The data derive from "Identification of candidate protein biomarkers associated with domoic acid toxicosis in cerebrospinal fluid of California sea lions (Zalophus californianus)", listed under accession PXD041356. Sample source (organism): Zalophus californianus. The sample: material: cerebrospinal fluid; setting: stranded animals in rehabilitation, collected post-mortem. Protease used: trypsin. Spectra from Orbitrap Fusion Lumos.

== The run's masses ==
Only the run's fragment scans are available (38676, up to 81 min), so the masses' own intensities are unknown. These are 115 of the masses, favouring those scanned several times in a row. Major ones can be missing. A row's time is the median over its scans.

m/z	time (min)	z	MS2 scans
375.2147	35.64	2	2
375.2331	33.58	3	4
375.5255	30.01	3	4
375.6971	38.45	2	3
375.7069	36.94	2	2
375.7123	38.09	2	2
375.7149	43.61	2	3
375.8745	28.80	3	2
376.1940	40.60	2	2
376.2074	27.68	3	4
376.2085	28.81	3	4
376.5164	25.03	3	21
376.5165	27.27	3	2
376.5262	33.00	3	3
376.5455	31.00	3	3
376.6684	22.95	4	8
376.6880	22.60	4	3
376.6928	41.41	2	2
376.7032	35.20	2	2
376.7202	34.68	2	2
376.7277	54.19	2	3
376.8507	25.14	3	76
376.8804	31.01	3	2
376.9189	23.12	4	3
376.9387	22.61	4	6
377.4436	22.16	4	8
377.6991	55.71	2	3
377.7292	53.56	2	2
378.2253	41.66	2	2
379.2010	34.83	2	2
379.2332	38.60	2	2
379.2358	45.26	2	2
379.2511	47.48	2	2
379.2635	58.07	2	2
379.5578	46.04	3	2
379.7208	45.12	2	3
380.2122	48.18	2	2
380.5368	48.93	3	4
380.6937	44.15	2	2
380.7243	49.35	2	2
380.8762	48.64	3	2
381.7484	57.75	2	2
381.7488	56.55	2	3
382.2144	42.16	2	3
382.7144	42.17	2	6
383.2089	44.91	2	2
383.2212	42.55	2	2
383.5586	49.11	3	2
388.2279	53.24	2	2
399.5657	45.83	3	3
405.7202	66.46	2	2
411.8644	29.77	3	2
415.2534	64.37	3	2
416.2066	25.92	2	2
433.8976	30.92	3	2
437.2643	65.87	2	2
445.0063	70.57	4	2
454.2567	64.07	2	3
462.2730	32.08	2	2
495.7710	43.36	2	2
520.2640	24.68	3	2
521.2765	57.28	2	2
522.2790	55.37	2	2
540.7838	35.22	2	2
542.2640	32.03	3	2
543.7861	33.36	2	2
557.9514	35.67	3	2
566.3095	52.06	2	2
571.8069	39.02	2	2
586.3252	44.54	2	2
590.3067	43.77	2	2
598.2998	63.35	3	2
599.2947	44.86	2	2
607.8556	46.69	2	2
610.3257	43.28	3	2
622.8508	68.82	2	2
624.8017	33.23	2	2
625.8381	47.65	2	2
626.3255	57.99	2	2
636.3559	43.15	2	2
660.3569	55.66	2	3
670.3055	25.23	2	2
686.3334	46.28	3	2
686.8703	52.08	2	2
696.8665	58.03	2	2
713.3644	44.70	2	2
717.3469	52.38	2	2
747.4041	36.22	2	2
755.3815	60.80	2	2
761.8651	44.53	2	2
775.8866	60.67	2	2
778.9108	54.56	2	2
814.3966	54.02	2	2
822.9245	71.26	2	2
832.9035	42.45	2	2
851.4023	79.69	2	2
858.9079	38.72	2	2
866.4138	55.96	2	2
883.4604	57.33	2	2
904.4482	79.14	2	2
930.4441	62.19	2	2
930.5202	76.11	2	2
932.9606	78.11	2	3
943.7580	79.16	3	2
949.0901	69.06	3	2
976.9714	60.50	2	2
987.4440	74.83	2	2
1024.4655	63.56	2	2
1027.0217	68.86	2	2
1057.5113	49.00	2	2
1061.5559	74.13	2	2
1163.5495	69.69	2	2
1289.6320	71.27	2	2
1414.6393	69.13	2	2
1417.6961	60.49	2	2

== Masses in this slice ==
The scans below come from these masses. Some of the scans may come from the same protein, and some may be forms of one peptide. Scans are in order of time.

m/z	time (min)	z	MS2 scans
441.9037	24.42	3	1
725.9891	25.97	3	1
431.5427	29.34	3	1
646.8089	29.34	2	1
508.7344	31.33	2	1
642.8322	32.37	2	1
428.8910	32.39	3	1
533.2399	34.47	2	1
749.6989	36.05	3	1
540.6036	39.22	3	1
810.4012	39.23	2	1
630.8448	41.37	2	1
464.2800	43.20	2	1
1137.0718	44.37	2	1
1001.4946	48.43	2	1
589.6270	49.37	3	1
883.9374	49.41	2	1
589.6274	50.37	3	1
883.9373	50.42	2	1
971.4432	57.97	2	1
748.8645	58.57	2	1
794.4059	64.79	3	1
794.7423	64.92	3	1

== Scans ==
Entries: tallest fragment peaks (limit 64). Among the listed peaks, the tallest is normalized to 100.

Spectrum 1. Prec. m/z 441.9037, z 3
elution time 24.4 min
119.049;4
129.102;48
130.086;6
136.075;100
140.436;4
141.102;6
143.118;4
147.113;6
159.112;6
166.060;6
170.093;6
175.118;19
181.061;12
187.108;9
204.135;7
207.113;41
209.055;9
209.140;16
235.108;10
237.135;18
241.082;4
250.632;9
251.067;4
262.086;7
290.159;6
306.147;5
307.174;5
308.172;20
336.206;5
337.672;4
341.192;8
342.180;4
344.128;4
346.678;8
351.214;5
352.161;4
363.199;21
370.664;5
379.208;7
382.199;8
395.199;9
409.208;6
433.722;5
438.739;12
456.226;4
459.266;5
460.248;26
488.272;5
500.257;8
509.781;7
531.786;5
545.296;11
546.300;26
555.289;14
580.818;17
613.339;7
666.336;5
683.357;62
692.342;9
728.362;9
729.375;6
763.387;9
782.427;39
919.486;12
Top candidate: YAAVHVHSNVAR, 99%
Fragment annotation: 136.075 is Imm-Y | 175.118 is y(1) | 207.113 is a(2) | 209.140 is internal VH-28 | 235.108 is b(2) | 237.135 is internal VH | 306.147 is b(3) | 308.172 is internal AVH | 342.180 is y(6)^2 | 379.208 is internal AAVH | 459.266 is y(4) | 460.248 is y(8)^2 | 509.781 is y(9)^2 | 545.296 is y(10)^2 | 546.300 is y(5) | 580.818 is y(11)^2 | 666.336 is y(6)-17 | 683.357 is y(6) | 782.427 is y(7) | 919.486 is y(8)

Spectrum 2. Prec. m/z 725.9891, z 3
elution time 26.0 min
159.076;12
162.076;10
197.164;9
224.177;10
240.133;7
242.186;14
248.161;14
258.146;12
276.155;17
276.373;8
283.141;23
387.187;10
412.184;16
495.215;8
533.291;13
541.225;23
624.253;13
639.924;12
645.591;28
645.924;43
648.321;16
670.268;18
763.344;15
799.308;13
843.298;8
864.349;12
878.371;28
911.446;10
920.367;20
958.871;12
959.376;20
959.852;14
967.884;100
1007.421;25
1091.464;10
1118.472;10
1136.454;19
Top candidate: KLPGQEEEEEEDDDKEEK, 99%
Fragment annotation: 224.177 is b(2)-18 | 242.186 is b(2) | 258.146 is y(2)-18 | 276.155 is y(2) | 283.141 is internal PGQ | 387.187 is y(3)-18 | 412.184 is internal PGQE | 533.291 is y(4) | 541.225 is internal PGQEE | 624.253 is y(10)-18^2 | 645.591 is y(16)^3 | 645.924 is y(16)^3 isotope | 648.321 is y(5) | 670.268 is internal PGQEEE | 763.344 is y(6) | 878.371 is y(7) | 911.446 is b(8) | 958.871 is y(16)-18^2 | 959.376 is y(16)-17^2 | 967.884 is y(16)^2 | 1007.421 is y(8) | 1136.454 is y(9)

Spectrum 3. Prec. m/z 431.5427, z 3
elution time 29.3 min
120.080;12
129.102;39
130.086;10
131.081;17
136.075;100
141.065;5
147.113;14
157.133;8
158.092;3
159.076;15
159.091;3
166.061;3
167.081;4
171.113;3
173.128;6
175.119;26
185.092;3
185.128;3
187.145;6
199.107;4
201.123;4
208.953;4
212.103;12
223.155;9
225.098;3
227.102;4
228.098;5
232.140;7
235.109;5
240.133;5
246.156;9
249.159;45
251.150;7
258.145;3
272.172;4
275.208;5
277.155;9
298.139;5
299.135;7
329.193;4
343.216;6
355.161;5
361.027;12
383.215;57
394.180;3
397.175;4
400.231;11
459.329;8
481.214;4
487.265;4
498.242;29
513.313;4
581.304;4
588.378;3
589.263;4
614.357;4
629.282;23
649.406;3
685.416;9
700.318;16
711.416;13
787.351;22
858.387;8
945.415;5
Top candidate: YLASASAMDHAR, 99%
Fragment annotation: 131.081 is internal AS-28 | 136.075 is Imm-Y | 141.065 is internal AS-18 | 157.133 is internal LA-28 | 158.092 is y(1)-17 | 159.076 is internal AS | 175.119 is y(1) | 185.128 is internal LA | 246.156 is y(2) | 249.159 is a(2) | 277.155 is b(2) | 383.215 is y(3) | 394.180 is y(7)^2 | 481.214 is y(4)-17 | 498.242 is y(4) | 629.282 is y(5) | 700.318 is y(6) | 787.351 is y(7) | 858.387 is y(8) | 945.415 is y(9)
Apparently also in the isolation window: KSDLHPTLPAGR (3+), giving 232.140 is y(2) | 400.231 is y(4) | 513.313 is y(5) | 581.304 is b(5) | 614.357 is y(6) | 711.416 is y(7)

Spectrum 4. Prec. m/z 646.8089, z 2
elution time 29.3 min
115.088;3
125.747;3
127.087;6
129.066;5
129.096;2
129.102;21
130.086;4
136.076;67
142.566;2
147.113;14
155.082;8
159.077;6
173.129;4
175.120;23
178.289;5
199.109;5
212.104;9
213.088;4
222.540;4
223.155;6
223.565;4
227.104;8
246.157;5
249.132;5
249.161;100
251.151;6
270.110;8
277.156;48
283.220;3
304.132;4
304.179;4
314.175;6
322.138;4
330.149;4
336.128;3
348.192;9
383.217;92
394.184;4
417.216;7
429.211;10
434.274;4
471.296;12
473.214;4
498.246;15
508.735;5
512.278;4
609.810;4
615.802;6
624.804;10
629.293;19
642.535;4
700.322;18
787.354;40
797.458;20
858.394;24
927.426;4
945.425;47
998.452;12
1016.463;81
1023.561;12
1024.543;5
The same neutral mass as scan 3, at another charge and at about the same time. Shared peaks include that scan's y(2), y(3), y(4), y(6), y(7), y(7)^2, y(8) and y(9).
Top candidate: YLASASAMDHAR, 99%
Fragment annotation: 136.076 is Imm-Y | 159.077 is internal AS | 175.120 is y(1) | 246.157 is y(2) | 249.161 is a(2) | 277.156 is b(2) | 348.192 is b(3) | 383.217 is y(3) | 394.184 is y(7)^2 | 417.216 is b(4)-18 | 473.214 is y(9)^2 | 498.246 is y(4) | 508.735 is y(10)^2 | 700.322 is y(6) | 787.354 is y(7) | 858.394 is y(8) | 945.425 is y(9) | 998.452 is y(10)-18 | 1016.463 is y(10)

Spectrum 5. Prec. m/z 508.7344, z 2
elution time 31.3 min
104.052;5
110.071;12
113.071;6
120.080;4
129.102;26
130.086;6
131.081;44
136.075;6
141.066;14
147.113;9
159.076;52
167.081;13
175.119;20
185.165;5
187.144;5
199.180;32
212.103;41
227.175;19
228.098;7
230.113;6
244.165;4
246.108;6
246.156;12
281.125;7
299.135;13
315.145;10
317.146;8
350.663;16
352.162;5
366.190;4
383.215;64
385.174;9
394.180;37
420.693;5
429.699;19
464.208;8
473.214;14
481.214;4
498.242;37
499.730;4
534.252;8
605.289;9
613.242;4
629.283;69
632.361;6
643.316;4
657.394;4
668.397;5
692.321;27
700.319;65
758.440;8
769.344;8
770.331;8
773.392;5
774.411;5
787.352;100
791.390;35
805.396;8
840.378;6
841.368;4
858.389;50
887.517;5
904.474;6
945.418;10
Compared with scan 4, this peptide measures about 276.15 Da lighter. The peaks in common include scan 4's y(3), y(4), y(6), y(7), y(7)^2, y(8), y(9) and y(9)^2.
Top candidate: ASASAMDHAR, 99%
Fragment annotation: 104.052 is Imm-M | 110.071 is Imm-H | 131.081 is a(2) | 141.066 is b(2)-18 | 159.076 is b(2) | 175.119 is y(1) | 212.103 is b(3)-18 | 228.098 is internal SAS-18 | 230.113 is b(3) | 246.108 is internal SAS | 246.156 is y(2) | 299.135 is b(4)-18 | 315.145 is y(5)^2 | 317.146 is b(4) | 350.663 is y(6)^2 | 366.190 is y(3)-17 | 383.215 is y(3) | 385.174 is y(7)-18^2 | 394.180 is y(7)^2 | 420.693 is y(8)-18^2 | 429.699 is y(8)^2 | 464.208 is y(9)-18^2 | 473.214 is y(9)^2 | 481.214 is y(4)-17 | 498.242 is y(4) | 499.730 is precursor-18^2 | 629.283 is y(5) | 700.319 is y(6) | 769.344 is y(7)-18 | 770.331 is y(7)-17 | 787.352 is y(7) | 840.378 is y(8)-18 | 841.368 is y(8)-17 | 858.389 is y(8) | 945.418 is y(9)

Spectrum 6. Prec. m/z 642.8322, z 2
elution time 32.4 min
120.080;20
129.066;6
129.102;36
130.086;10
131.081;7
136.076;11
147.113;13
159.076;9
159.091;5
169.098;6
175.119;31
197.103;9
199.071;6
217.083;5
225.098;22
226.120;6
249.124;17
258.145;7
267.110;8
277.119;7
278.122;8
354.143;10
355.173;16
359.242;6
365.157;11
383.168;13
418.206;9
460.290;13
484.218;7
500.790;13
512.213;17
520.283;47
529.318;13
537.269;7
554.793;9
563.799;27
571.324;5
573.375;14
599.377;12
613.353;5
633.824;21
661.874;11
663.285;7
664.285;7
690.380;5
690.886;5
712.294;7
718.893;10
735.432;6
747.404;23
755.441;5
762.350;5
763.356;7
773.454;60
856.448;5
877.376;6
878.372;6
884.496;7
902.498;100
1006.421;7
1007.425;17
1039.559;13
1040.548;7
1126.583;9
Top candidate: SASHEEAITALR, 99%
Fragment annotation: 131.081 is a(2) | 159.076 is b(2) | 175.119 is y(1) | 197.103 is internal SH-28 | 225.098 is internal SH | 267.110 is internal HE | 354.143 is internal SHE | 355.173 is a(4) | 359.242 is y(3) | 365.157 is b(4)-18 | 383.168 is b(4) | 460.290 is y(4) | 484.218 is a(5) | 512.213 is b(5) | 520.283 is y(9)^2 | 554.793 is y(10)-18^2 | 563.799 is y(10)^2 | 573.375 is y(5) | 633.824 is precursor-18^2 | 712.294 is b(7) | 755.441 is y(7)-18 | 773.454 is y(7) | 884.496 is y(8)-18 | 902.498 is y(8) | 1039.559 is y(9) | 1126.583 is y(10)

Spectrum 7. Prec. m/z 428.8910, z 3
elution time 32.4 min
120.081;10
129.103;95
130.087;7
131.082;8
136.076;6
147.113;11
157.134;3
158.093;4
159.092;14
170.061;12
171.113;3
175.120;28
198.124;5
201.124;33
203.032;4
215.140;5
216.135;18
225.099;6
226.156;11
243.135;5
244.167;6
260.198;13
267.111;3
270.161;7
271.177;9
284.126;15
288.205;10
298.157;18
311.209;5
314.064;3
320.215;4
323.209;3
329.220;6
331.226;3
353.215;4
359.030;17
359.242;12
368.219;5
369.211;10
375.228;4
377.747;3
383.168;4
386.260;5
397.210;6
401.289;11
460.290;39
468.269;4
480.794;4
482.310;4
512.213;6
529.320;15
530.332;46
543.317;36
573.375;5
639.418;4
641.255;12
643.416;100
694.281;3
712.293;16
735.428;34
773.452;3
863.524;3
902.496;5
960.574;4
Same neutral mass as scan 6, at another charge and at about the same time. Recurring here: that scan's b(5), b(7), y(1), y(3), y(4), y(5), y(7) and y(8).
Top candidate: SASHEEAITALR, 99%
Fragment annotation: 131.082 is a(2) | 158.093 is y(1)-17 | 175.120 is y(1) | 271.177 is y(2)-17 | 288.205 is y(2) | 359.242 is y(3) | 383.168 is b(4) | 460.290 is y(4) | 512.213 is b(5) | 573.375 is y(5) | 641.255 is b(6) | 694.281 is b(7)-18 | 712.293 is b(7) | 773.452 is y(7) | 902.496 is y(8)
Apparently also in the isolation window: DLPPKPGLVGHR (3+), giving 468.269 is y(4) | 735.428 is y(7) | 863.524 is y(8) | 960.574 is y(9)

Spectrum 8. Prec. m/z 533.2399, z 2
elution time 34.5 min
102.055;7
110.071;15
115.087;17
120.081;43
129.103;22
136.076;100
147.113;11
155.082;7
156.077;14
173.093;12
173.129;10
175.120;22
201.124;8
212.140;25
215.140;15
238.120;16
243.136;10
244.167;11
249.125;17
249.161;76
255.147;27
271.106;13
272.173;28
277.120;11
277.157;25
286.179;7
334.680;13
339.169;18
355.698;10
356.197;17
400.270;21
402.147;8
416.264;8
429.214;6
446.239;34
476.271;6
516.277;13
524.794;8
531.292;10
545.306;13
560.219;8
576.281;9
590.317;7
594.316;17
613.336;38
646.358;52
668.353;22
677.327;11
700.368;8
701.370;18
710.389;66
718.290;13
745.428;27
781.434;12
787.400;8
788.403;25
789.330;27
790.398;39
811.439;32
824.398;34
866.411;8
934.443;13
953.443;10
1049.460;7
Compared with scan 4, the neutral mass is about 227.14 Da lighter. The peaks in common include that scan's b(2). Shifted by that mass: that scan's y(3) to 156.077 (y(1) here), y(4) to 271.106 (y(2) here), y(7) to 560.219 (y(5) here), y(9) to 718.290 (y(7) here), y(10) to 789.330 (y(8) here).
Top candidate: YLASASAMDH, 85%
Fragment annotation: 110.071 is Imm-H | 136.076 is Imm-Y | 156.077 is y(1) | 249.161 is a(2) | 271.106 is y(2) | 277.157 is b(2) | 402.147 is y(3) | 560.219 is y(5) | 718.290 is y(7) | 789.330 is y(8)

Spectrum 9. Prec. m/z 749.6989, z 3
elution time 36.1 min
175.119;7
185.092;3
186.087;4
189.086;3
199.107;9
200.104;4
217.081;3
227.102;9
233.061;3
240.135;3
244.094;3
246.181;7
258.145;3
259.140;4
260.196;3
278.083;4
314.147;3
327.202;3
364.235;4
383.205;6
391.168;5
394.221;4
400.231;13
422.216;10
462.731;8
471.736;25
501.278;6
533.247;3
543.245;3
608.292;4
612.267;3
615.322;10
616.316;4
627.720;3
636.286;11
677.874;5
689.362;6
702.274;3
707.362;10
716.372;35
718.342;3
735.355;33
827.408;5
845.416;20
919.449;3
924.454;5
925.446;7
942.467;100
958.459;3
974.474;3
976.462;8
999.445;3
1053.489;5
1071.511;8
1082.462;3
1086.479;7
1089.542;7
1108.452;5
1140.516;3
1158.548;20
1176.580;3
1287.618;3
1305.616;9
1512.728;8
Top candidate: GGAQGAGHVPSGLSEPETNTPQR, 99%
Fragment annotation: 175.119 is y(1) | 185.092 is internal PS | 186.087 is b(3) | 189.086 is internal SE-28 | 199.107 is internal TP | 200.104 is internal AQ | 217.081 is internal SE | 227.102 is internal EP | 240.135 is internal SGL-18 | 258.145 is internal SGL | 314.147 is b(4) | 383.205 is y(3)-17 | 400.231 is y(3) | 462.731 is y(8)-18^2 | 471.736 is y(8)^2 | 501.278 is y(4) | 543.245 is internal PETNT | 608.292 is a(8) | 615.322 is y(5) | 636.286 is b(8) | 707.362 is a(9) | 716.372 is y(6) | 735.355 is b(9) | 827.408 is y(7)-18 | 845.416 is y(7) | 919.449 is b(11) | 924.454 is y(8)-18 | 925.446 is y(8)-17 | 942.467 is y(8) | 958.459 is b(12)-18 | 976.462 is b(12) | 1053.489 is y(9)-18 | 1071.511 is y(9) | 1089.542 is b(13) | 1140.516 is y(10)-18 | 1158.548 is y(10) | 1176.580 is b(14) | 1287.618 is b(15)-18 | 1305.616 is b(15) | 1512.728 is y(14)

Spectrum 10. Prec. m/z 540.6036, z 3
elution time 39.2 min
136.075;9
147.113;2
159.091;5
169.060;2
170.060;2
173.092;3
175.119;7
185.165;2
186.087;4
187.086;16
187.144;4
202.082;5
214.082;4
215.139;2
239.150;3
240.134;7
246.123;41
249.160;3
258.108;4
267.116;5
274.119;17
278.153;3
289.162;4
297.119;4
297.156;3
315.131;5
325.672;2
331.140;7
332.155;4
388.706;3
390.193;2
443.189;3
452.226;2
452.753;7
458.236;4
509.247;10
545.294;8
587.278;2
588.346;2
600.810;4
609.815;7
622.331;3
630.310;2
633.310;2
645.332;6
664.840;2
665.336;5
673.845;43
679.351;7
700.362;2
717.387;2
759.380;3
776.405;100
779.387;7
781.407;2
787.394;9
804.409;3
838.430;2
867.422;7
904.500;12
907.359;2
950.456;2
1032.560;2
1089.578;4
Top candidate: SWGAEGQKPGLGYGGR, 99%
Fragment annotation: 136.075 is Imm-Y | 159.091 is Imm-W | 175.119 is y(1) | 186.087 is internal GQ | 246.123 is a(2) | 258.108 is internal GAE | 274.119 is b(2) | 289.162 is y(3) | 297.119 is internal EGQ-18 | 315.131 is internal EGQ | 331.140 is b(3) | 388.706 is y(8)^2 | 452.226 is y(4) | 452.753 is y(9)^2 | 509.247 is y(5) | 545.294 is y(11)^2 | 600.810 is y(12)-18^2 | 609.815 is y(12)^2 | 622.331 is y(6) | 645.332 is y(13)^2 | 664.840 is y(14)-18^2 | 665.336 is y(14)-17^2 | 673.845 is y(14)^2 | 679.351 is y(7) | 759.380 is y(8)-17 | 776.405 is y(8) | 904.500 is y(9) | 1032.560 is y(10) | 1089.578 is y(11)

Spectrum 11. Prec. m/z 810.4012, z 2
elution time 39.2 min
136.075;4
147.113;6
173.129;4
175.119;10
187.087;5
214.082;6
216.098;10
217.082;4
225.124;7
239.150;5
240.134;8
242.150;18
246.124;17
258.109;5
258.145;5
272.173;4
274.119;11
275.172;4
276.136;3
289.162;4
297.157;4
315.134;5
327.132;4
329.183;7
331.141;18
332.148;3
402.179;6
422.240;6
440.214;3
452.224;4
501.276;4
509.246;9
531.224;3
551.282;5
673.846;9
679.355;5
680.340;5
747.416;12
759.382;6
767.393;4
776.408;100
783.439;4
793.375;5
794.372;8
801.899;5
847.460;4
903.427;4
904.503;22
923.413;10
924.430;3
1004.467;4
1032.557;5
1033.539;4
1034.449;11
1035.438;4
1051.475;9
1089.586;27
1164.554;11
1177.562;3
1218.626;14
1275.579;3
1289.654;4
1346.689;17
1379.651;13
The same neutral mass as scan 10, at another charge and at about the same time. The peaks in common include scan 10's y(4), y(5), y(7), y(8), y(9), y(10), y(11) and y(14)^2.
Top candidate: SWGAEGQKPGLGYGGR, 99%
Fragment annotation: 136.075 is Imm-Y | 175.119 is y(1) | 246.124 is a(2) | 258.109 is internal GAE | 274.119 is b(2) | 289.162 is y(3) | 331.141 is b(3) | 402.179 is b(4) | 452.224 is y(4) | 509.246 is y(5) | 531.224 is b(5) | 673.846 is y(14)^2 | 679.355 is y(7) | 759.382 is y(8)-17 | 776.408 is y(8) | 801.899 is precursor-17^2 | 904.503 is y(9) | 924.430 is b(9)-17 | 1032.557 is y(10) | 1089.586 is y(11) | 1218.626 is y(12) | 1289.654 is y(13) | 1346.689 is y(14)

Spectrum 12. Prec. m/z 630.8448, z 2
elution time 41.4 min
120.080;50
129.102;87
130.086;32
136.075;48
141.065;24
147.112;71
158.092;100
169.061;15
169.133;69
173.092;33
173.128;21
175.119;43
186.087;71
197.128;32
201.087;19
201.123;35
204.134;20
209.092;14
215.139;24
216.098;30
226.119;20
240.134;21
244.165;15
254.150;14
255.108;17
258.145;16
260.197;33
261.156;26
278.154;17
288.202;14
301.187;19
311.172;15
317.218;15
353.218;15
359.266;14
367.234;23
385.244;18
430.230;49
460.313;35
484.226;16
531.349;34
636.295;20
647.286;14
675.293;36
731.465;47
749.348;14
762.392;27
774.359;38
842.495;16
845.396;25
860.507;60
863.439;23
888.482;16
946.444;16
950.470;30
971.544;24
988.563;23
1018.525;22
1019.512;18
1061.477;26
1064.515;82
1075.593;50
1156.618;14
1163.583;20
Top candidate: NASQETVATVLK, 99%
Fragment annotation: 129.102 is y(1)-18 | 130.086 is y(1)-17 | 147.112 is y(1) | 158.092 is a(2) | 169.061 is b(2)-17 | 186.087 is b(2) | 255.108 is b(3)-18 | 260.197 is y(2) | 359.266 is y(3) | 385.244 is internal ATVL | 460.313 is y(4) | 531.349 is y(5) | 731.465 is y(7) | 842.495 is y(8)-18 | 860.507 is y(8) | 971.544 is y(9)-17 | 988.563 is y(9) | 1075.593 is y(10)

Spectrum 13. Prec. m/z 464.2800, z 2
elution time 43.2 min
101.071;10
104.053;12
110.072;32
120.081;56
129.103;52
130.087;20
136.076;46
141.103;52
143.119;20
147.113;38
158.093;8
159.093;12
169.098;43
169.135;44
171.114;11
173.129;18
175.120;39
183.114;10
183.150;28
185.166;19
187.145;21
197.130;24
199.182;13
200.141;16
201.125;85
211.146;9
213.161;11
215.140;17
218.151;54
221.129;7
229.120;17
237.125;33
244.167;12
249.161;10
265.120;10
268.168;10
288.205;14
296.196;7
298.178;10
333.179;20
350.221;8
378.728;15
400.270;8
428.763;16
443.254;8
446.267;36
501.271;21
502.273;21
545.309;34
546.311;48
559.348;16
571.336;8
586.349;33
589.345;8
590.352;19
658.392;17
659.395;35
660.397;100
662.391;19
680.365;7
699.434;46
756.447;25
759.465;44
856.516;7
Top candidate: APVTLLDAK, 99%
Fragment annotation: 129.103 is y(1)-18 | 130.087 is y(1)-17 | 141.103 is a(2) | 147.113 is y(1) | 169.098 is b(2) | 200.141 is y(2)-18 | 201.125 is y(2)-17 | 218.151 is y(2) | 268.168 is b(3) | 298.178 is internal PVT | 333.179 is y(3) | 428.763 is y(8)^2 | 443.254 is internal TLLD | 446.267 is y(4) | 559.348 is y(5) | 660.397 is y(6) | 759.465 is y(7) | 856.516 is y(8)

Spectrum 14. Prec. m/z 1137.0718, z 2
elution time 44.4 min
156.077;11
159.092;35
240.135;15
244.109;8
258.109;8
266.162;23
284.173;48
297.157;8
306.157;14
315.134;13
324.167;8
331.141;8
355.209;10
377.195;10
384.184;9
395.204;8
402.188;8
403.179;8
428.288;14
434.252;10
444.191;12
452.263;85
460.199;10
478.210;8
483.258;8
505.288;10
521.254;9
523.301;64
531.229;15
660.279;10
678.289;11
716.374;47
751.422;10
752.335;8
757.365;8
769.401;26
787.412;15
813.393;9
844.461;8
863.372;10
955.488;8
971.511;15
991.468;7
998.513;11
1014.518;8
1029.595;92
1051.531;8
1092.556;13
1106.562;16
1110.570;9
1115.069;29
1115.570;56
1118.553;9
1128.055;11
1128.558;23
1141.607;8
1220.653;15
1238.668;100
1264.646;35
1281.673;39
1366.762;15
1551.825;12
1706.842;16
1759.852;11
Top candidate: FSWGAEGQKPGLGYGGRAPAHK isolated at M+2, 85%
Fragment annotation: 159.092 is Imm-W | 240.135 is internal APA | 258.109 is internal GAE | 266.162 is y(2)-18 | 284.173 is y(2) | 306.157 is internal PAH | 315.134 is internal EGQ | 331.141 is internal SWG | 355.209 is y(3) | 377.195 is internal APAH | 403.179 is b(3)-18 | 434.252 is y(4)-18 | 444.191 is internal WGAE | 452.263 is y(4) | 460.199 is b(4)-18 | 478.210 is b(4) | 523.301 is y(5) | 660.279 is b(6)-18 | 678.289 is b(6) | 863.372 is b(8) | 991.468 is b(9)

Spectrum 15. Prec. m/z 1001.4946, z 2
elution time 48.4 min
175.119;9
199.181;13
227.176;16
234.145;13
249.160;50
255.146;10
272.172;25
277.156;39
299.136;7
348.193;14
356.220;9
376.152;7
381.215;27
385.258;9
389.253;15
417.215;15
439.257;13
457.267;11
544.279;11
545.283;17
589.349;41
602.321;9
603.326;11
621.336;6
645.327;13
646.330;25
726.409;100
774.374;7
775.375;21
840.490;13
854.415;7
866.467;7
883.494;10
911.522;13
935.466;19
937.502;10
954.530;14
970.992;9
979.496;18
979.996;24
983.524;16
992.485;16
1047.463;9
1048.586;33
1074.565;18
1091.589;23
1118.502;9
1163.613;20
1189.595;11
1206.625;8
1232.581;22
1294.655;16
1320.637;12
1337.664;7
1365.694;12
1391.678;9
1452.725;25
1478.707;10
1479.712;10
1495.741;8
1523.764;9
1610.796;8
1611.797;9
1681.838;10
Top candidate: YLASASAMDHARHGFLPR isolated at M+2, 90%
Fragment annotation: 175.119 is y(1) | 249.160 is a(2) | 255.146 is y(2)-17 | 272.172 is y(2) | 277.156 is b(2) | 348.193 is b(3) | 385.258 is y(3) | 417.215 is b(4)-18 | 589.349 is y(5) | 603.326 is y(10)^2 | 726.409 is y(6) | 1047.463 is b(10) | 1118.502 is b(11)

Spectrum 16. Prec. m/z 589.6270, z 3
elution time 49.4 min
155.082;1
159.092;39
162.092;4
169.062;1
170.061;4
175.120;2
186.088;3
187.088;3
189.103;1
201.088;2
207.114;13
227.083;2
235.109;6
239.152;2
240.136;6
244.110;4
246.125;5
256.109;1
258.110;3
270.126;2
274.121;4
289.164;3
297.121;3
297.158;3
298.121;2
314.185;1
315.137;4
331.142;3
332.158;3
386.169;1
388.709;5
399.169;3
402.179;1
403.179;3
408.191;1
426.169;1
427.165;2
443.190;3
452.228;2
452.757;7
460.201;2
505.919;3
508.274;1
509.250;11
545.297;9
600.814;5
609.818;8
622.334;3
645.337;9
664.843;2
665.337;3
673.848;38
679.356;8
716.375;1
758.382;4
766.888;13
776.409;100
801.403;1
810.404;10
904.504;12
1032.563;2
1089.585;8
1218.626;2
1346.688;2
Relative to scan 10, this peptide measures about 147.07 Da heavier. Recurring here: that scan's y(9), y(9)^2, y(10), y(11), y(11)^2, y(12)^2, y(13)^2 and y(14)^2.
Top candidate: FSWGAEGQKPGLGYGGR, 99%
Fragment annotation: 155.082 is internal PG | 159.092 is Imm-W | 175.120 is y(1) | 186.088 is internal GQ | 201.088 is internal AE | 207.114 is a(2) | 235.109 is b(2) | 244.110 is internal WG | 246.125 is internal SW-28 | 256.109 is internal SW-18 | 258.110 is internal GAE | 274.121 is internal SW | 289.164 is y(3) | 314.185 is internal GQK | 331.142 is internal SWG | 386.169 is internal AEGQ | 388.709 is y(8)^2 | 402.179 is internal SWGA | 403.179 is b(3)-18 | 452.228 is y(4) | 452.757 is y(9)^2 | 460.201 is b(4)-18 | 508.274 is y(10)-17^2 | 509.250 is y(5) | 545.297 is y(11)^2 | 600.814 is y(12)-18^2 | 609.818 is y(12)^2 | 622.334 is y(6) | 645.337 is y(13)^2 | 664.843 is y(14)-18^2 | 665.337 is y(14)-17^2 | 673.848 is y(14)^2 | 679.356 is y(7) | 758.382 is y(15)-17^2 | 766.888 is y(15)^2 | 776.409 is y(8) | 801.403 is y(16)-18^2 | 810.404 is y(16)^2 | 904.504 is y(9) | 1032.563 is y(10) | 1089.585 is y(11) | 1218.626 is y(12) | 1346.688 is y(14)

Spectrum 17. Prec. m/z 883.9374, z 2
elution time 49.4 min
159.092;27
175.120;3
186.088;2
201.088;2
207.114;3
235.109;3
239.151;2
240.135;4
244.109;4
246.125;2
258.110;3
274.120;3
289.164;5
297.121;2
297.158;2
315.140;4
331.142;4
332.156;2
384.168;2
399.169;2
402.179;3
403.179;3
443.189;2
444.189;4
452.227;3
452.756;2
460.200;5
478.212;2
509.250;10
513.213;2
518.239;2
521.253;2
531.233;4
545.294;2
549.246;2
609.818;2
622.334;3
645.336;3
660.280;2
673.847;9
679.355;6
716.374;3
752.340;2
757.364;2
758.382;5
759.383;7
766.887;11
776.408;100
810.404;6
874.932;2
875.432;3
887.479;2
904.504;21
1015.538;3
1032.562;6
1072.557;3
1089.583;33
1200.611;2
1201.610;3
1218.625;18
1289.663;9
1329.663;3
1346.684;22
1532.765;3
Same neutral mass as scan 16, at another charge and at about the same time. The peaks in common include that scan's y(11)^2, y(12), y(12)^2, y(13)^2, y(14), y(14)^2, y(15)^2 and y(16)^2.
Top candidate: FSWGAEGQKPGLGYGGR, 99%
Fragment annotation: 159.092 is Imm-W | 175.120 is y(1) | 186.088 is internal GQ | 201.088 is internal AE | 207.114 is a(2) | 235.109 is b(2) | 244.109 is internal WG | 246.125 is internal SW-28 | 258.110 is internal GAE | 274.120 is internal SW | 289.164 is y(3) | 331.142 is internal SWG | 402.179 is internal SWGA | 403.179 is b(3)-18 | 444.189 is internal WGAE | 452.227 is y(4) | 452.756 is y(9)^2 | 460.200 is b(4)-18 | 478.212 is b(4) | 509.250 is y(5) | 521.253 is a(5) | 531.233 is b(5)-18 | 545.294 is y(11)^2 | 549.246 is b(5) | 609.818 is y(12)^2 | 622.334 is y(6) | 645.336 is y(13)^2 | 660.280 is b(6)-18 | 673.847 is y(14)^2 | 679.355 is y(7) | 759.383 is y(8)-17 | 766.887 is y(15)^2 | 776.408 is y(8) | 810.404 is y(16)^2 | 874.932 is precursor-18^2 | 875.432 is precursor-17^2 | 887.479 is y(9)-17 | 904.504 is y(9) | 1015.538 is y(10)-17 | 1032.562 is y(10) | 1072.557 is y(11)-17 | 1089.583 is y(11) | 1200.611 is y(12)-18 | 1201.610 is y(12)-17 | 1218.625 is y(12) | 1289.663 is y(13) | 1329.663 is y(14)-17 | 1346.684 is y(14) | 1532.765 is y(15)

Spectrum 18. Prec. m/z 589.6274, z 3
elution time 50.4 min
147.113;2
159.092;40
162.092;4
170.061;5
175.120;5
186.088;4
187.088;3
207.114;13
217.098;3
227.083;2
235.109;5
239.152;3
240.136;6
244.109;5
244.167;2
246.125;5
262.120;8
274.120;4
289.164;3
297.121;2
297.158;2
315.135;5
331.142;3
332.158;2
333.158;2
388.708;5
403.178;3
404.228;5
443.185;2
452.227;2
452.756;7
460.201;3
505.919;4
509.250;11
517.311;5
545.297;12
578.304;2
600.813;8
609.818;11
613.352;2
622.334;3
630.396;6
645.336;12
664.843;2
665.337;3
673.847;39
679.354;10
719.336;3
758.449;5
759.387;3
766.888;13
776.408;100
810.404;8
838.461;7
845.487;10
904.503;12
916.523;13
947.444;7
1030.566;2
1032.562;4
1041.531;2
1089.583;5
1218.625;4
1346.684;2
Same neutral mass as scan 17, at another charge. The peaks in common include scan 17's y(11)^2, y(12), y(12)^2, y(13)^2, y(14), y(14)^2, y(15)^2 and y(16)^2.
Top candidate: FSWGAEGQKPGLGYGGR, 99%
Fragment annotation: 159.092 is Imm-W | 175.120 is y(1) | 186.088 is internal GQ | 207.114 is a(2) | 217.098 is b(2)-18 | 235.109 is b(2) | 244.109 is internal WG | 246.125 is internal SW-28 | 274.120 is internal SW | 289.164 is y(3) | 331.142 is internal SWG | 388.708 is y(8)^2 | 403.178 is b(3)-18 | 452.227 is y(4) | 452.756 is y(9)^2 | 460.201 is b(4)-18 | 509.250 is y(5) | 545.297 is y(11)^2 | 600.813 is y(12)-18^2 | 609.818 is y(12)^2 | 622.334 is y(6) | 645.336 is y(13)^2 | 664.843 is y(14)-18^2 | 665.337 is y(14)-17^2 | 673.847 is y(14)^2 | 679.354 is y(7) | 759.387 is y(8)-17 | 766.888 is y(15)^2 | 776.408 is y(8) | 810.404 is y(16)^2 | 904.503 is y(9) | 1032.562 is y(10) | 1089.583 is y(11) | 1218.625 is y(12) | 1346.684 is y(14)
Apparently also in the isolation window: FNASQLITQR (2+), giving 262.120 is b(2) | 333.158 is b(3) | 404.228 is y(3) | 517.311 is y(4) | 630.396 is y(5) | 845.487 is y(7) | 916.523 is y(8) | 1030.566 is y(9)

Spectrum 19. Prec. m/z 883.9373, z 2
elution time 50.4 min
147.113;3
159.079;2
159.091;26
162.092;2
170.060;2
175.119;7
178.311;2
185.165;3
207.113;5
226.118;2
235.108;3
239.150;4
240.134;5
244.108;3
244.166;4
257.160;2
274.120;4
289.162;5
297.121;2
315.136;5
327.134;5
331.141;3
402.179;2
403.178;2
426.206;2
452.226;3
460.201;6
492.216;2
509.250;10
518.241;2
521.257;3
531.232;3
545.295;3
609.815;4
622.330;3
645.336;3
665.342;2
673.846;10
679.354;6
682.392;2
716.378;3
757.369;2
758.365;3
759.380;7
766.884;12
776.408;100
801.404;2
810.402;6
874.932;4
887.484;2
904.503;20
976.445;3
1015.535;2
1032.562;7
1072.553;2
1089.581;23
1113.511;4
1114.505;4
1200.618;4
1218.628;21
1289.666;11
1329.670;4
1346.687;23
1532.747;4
Same precursor as scan 17. Recurring here: scan 17's y(12)^2, y(13), y(13)^2, y(14), y(14)^2, y(15), y(15)^2 and y(16)^2.
Top candidate: FSWGAEGQKPGLGYGGR, 99%
Fragment annotation: 159.091 is Imm-W | 175.119 is y(1) | 207.113 is a(2) | 235.108 is b(2) | 244.108 is internal WG | 257.160 is internal QK | 274.120 is internal SW | 289.162 is y(3) | 331.141 is internal SWG | 402.179 is internal SWGA | 403.178 is b(3)-18 | 452.226 is y(4) | 460.201 is b(4)-18 | 492.216 is y(5)-17 | 509.250 is y(5) | 531.232 is b(5)-18 | 545.295 is y(11)^2 | 609.815 is y(12)^2 | 622.330 is y(6) | 645.336 is y(13)^2 | 673.846 is y(14)^2 | 679.354 is y(7) | 758.365 is y(15)-17^2 | 759.380 is y(8)-17 | 766.884 is y(15)^2 | 776.408 is y(8) | 801.404 is y(16)-18^2 | 810.402 is y(16)^2 | 874.932 is precursor-18^2 | 887.484 is y(9)-17 | 904.503 is y(9) | 1015.535 is y(10)-17 | 1032.562 is y(10) | 1072.553 is y(11)-17 | 1089.581 is y(11) | 1200.618 is y(12)-18 | 1218.628 is y(12) | 1289.666 is y(13) | 1329.670 is y(14)-17 | 1346.687 is y(14) | 1532.747 is y(15)

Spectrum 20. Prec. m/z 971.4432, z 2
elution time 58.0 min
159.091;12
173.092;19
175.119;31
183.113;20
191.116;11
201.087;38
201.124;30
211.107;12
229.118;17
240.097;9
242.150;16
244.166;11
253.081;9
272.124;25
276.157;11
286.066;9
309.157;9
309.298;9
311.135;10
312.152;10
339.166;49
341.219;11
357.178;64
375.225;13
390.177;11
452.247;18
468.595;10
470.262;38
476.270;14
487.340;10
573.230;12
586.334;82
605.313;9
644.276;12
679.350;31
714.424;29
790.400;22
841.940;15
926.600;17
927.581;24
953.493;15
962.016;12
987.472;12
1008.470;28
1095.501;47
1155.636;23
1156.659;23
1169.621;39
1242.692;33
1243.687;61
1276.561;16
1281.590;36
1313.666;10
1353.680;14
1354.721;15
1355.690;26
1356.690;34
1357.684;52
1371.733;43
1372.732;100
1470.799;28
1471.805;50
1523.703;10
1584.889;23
Top candidate: AEAFGNAWSSMGQETVEK, 99%
Fragment annotation: 159.091 is Imm-W | 173.092 is a(2) | 201.087 is b(2) | 272.124 is b(3) | 276.157 is y(2) | 375.225 is y(3) | 476.270 is y(4) | 573.230 is b(6)-17 | 605.313 is y(5) | 644.276 is b(7)-17 | 790.400 is y(7) | 1008.470 is y(9) | 1095.501 is y(10) | 1281.590 is y(11) | 1523.703 is y(14)

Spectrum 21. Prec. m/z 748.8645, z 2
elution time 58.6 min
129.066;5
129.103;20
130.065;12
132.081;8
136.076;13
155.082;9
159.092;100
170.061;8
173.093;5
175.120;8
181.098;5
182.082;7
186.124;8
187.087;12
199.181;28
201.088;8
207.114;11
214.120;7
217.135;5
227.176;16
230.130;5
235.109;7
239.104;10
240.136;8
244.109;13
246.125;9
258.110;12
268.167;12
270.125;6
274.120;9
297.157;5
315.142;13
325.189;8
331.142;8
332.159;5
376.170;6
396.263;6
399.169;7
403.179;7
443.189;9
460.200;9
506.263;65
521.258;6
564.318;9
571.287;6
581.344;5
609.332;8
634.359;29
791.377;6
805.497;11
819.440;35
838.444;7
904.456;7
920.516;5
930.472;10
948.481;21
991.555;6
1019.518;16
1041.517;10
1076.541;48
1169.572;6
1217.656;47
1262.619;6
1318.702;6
Against scan 16, this peptide measures about 270.14 Da lighter. Recurring here: that scan's b(2). Moved by the same mass: that scan's y(4) to 182.082 (y(1) here), y(5) to 239.104 (y(2) here), y(8) to 506.263 (y(5) here), y(9) to 634.359 (y(6) here), y(11) to 819.440 (y(8) here).
Top candidate: FSWGAEGQKPGLGY, 99%
Fragment annotation: 129.066 is internal GA | 136.076 is Imm-Y | 155.082 is internal PG | 159.092 is Imm-W | 173.093 is internal AE-28 | 182.082 is y(1) | 201.088 is internal AE | 207.114 is a(2) | 235.109 is b(2) | 239.104 is y(2) | 244.109 is internal WG | 246.125 is internal SW-28 | 258.110 is internal GAE | 268.167 is internal PGL | 274.120 is internal SW | 325.189 is internal PGLG | 331.142 is internal SWG | 396.263 is internal KPGL | 403.179 is b(3)-18 | 460.200 is b(4)-18 | 506.263 is y(5) | 634.359 is y(6) | 819.440 is y(8) | 930.472 is y(9)-18 | 948.481 is y(9) | 1019.518 is y(10) | 1076.541 is y(11) | 1262.619 is y(12)

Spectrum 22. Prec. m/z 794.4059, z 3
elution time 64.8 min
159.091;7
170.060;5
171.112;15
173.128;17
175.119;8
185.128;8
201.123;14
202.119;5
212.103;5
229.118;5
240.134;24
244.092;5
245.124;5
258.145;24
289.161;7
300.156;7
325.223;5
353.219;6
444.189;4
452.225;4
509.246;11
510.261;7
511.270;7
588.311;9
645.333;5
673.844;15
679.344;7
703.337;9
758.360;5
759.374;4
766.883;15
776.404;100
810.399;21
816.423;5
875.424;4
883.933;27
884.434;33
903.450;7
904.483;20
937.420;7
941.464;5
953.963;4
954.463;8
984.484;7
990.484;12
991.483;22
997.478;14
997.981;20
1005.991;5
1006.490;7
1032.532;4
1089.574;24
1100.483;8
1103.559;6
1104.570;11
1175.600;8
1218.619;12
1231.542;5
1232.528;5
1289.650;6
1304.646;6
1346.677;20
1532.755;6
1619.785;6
Top candidate: GLSLSRFSWGAEGQKPGLGYGGR isolated at M+1, 90%
Fragment annotation: 159.091 is Imm-W | 171.112 is b(2) | 173.128 is internal LS-28 | 175.119 is y(1) | 201.123 is internal LS | 240.134 is b(3)-18 | 258.145 is b(3) | 289.161 is y(3) | 353.219 is b(4)-18 | 444.189 is internal WGAE | 452.225 is y(4) | 509.246 is y(5) | 645.333 is y(13)^2 | 673.844 is y(14)^2 | 759.374 is y(8)-17 | 766.883 is y(15)^2 | 776.404 is y(8) | 810.399 is y(16)^2 | 875.424 is y(17)-17^2 | 883.933 is y(17)^2 | 884.434 is y(17)^2 isotope | 1089.574 is y(11) | 1103.559 is b(22)^2 | 1218.619 is y(12) | 1289.650 is y(13) | 1346.677 is y(14) | 1532.755 is y(15) | 1619.785 is y(16)

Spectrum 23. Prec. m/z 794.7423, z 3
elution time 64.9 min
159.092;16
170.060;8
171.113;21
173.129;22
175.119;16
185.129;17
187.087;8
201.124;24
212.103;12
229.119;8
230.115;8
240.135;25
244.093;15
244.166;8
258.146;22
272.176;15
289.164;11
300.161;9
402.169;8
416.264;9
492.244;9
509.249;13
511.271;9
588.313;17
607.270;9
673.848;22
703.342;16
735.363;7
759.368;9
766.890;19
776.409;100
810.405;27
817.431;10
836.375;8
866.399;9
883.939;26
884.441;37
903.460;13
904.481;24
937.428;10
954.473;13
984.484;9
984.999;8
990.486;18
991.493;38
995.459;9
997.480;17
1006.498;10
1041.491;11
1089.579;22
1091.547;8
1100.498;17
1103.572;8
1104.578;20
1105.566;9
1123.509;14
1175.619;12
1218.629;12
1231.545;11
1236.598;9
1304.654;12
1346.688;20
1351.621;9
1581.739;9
Top candidate: GLSLSRFSWGAEGQKPGLGYGGR isolated at M+2, 90%
Fragment annotation: 159.092 is Imm-W | 171.113 is b(2) | 173.129 is internal LS-28 | 175.119 is y(1) | 201.124 is internal LS | 240.135 is b(3)-18 | 258.146 is b(3) | 289.164 is y(3) | 509.249 is y(5) | 673.848 is y(14)^2 | 766.890 is y(15)^2 | 776.409 is y(8) | 810.405 is y(16)^2 | 883.939 is y(17)^2 | 884.441 is y(17)^2 isotope | 1089.579 is y(11) | 1103.572 is b(22)^2 | 1105.566 is y(21)^2 | 1218.629 is y(12) | 1346.688 is y(14)

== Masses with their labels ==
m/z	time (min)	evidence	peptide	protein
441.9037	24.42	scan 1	YAAVHVHSNVAR	PPM1F
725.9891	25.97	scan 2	KLPGQEEEEEEDDDKEEK	PPM1F
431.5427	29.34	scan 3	YLASASAMDHAR	Myelin basic protein (A0A6J2BJE3)
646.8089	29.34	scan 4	YLASASAMDHAR	Myelin basic protein (A0A6J2BJE3)
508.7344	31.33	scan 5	ASASAMDHAR	Myelin basic protein (A0A6J2BJE3)
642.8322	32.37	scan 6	SASHEEAITALR	PATJ
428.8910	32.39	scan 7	SASHEEAITALR	PATJ
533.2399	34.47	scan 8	YLASASAMDH	Myelin basic protein (A0A6J2BJE3)
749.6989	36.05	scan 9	GGAQGAGHVPSGLSEPETNTPQR	PPM1F
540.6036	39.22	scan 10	SWGAEGQKPGLGYGGR	Myelin basic protein (A0A6J2BJE3)
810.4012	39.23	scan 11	SWGAEGQKPGLGYGGR	Myelin basic protein (A0A6J2BJE3)
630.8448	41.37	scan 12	NASQETVATVLK	PATJ
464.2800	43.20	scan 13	APVTLLDAK	PPM1F
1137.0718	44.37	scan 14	FSWGAEGQKPGLGYGGRAPAHK isolated at M+2	Myelin basic protein (A0A6J2BJE3)
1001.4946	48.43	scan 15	YLASASAMDHARHGFLPR isolated at M+2	Myelin basic protein (A0A6J2BJE3)
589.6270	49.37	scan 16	FSWGAEGQKPGLGYGGR	Myelin basic protein (A0A6J2BJE3)
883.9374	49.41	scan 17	FSWGAEGQKPGLGYGGR	Myelin basic protein (A0A6J2BJE3)
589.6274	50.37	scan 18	FSWGAEGQKPGLGYGGR	Myelin basic protein (A0A6J2BJE3)
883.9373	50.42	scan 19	FSWGAEGQKPGLGYGGR	Myelin basic protein (A0A6J2BJE3)
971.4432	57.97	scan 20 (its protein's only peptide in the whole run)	AEAFGNAWSSMGQETVEK	COMMD10 (rests on one peptide)
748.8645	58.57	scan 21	FSWGAEGQKPGLGY	Myelin basic protein (A0A6J2BJE3)
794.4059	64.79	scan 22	GLSLSRFSWGAEGQKPGLGYGGR isolated at M+1	Myelin basic protein (A0A6J2BJE3)
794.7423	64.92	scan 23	GLSLSRFSWGAEGQKPGLGYGGR isolated at M+2	Myelin basic protein (A0A6J2BJE3)

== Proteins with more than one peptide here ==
- Scans 1, 2, 9 and 13: 4 peptides of Protein phosphatase 1F (PPM1F, A0A6J2BM22). These scans cover residues 94-120, 205-216 and 419-441 of its 442 residues.
- Scans 3, 4, 5, 8, 10, 11, 14, 15, 16, 17, 18, 19, 21, 22 and 23: 9 peptides of Myelin basic protein (LOC113912685, A0A6J2BJE3). These scans cover residues 148-165 and 269-296 of its 328 residues.
- Scans 6, 7 and 12: 2 peptides of InaD-like protein (PATJ, A0A6J2E306). These scans cover residues 1537-1548 and 1632-1643 of its 1924 residues.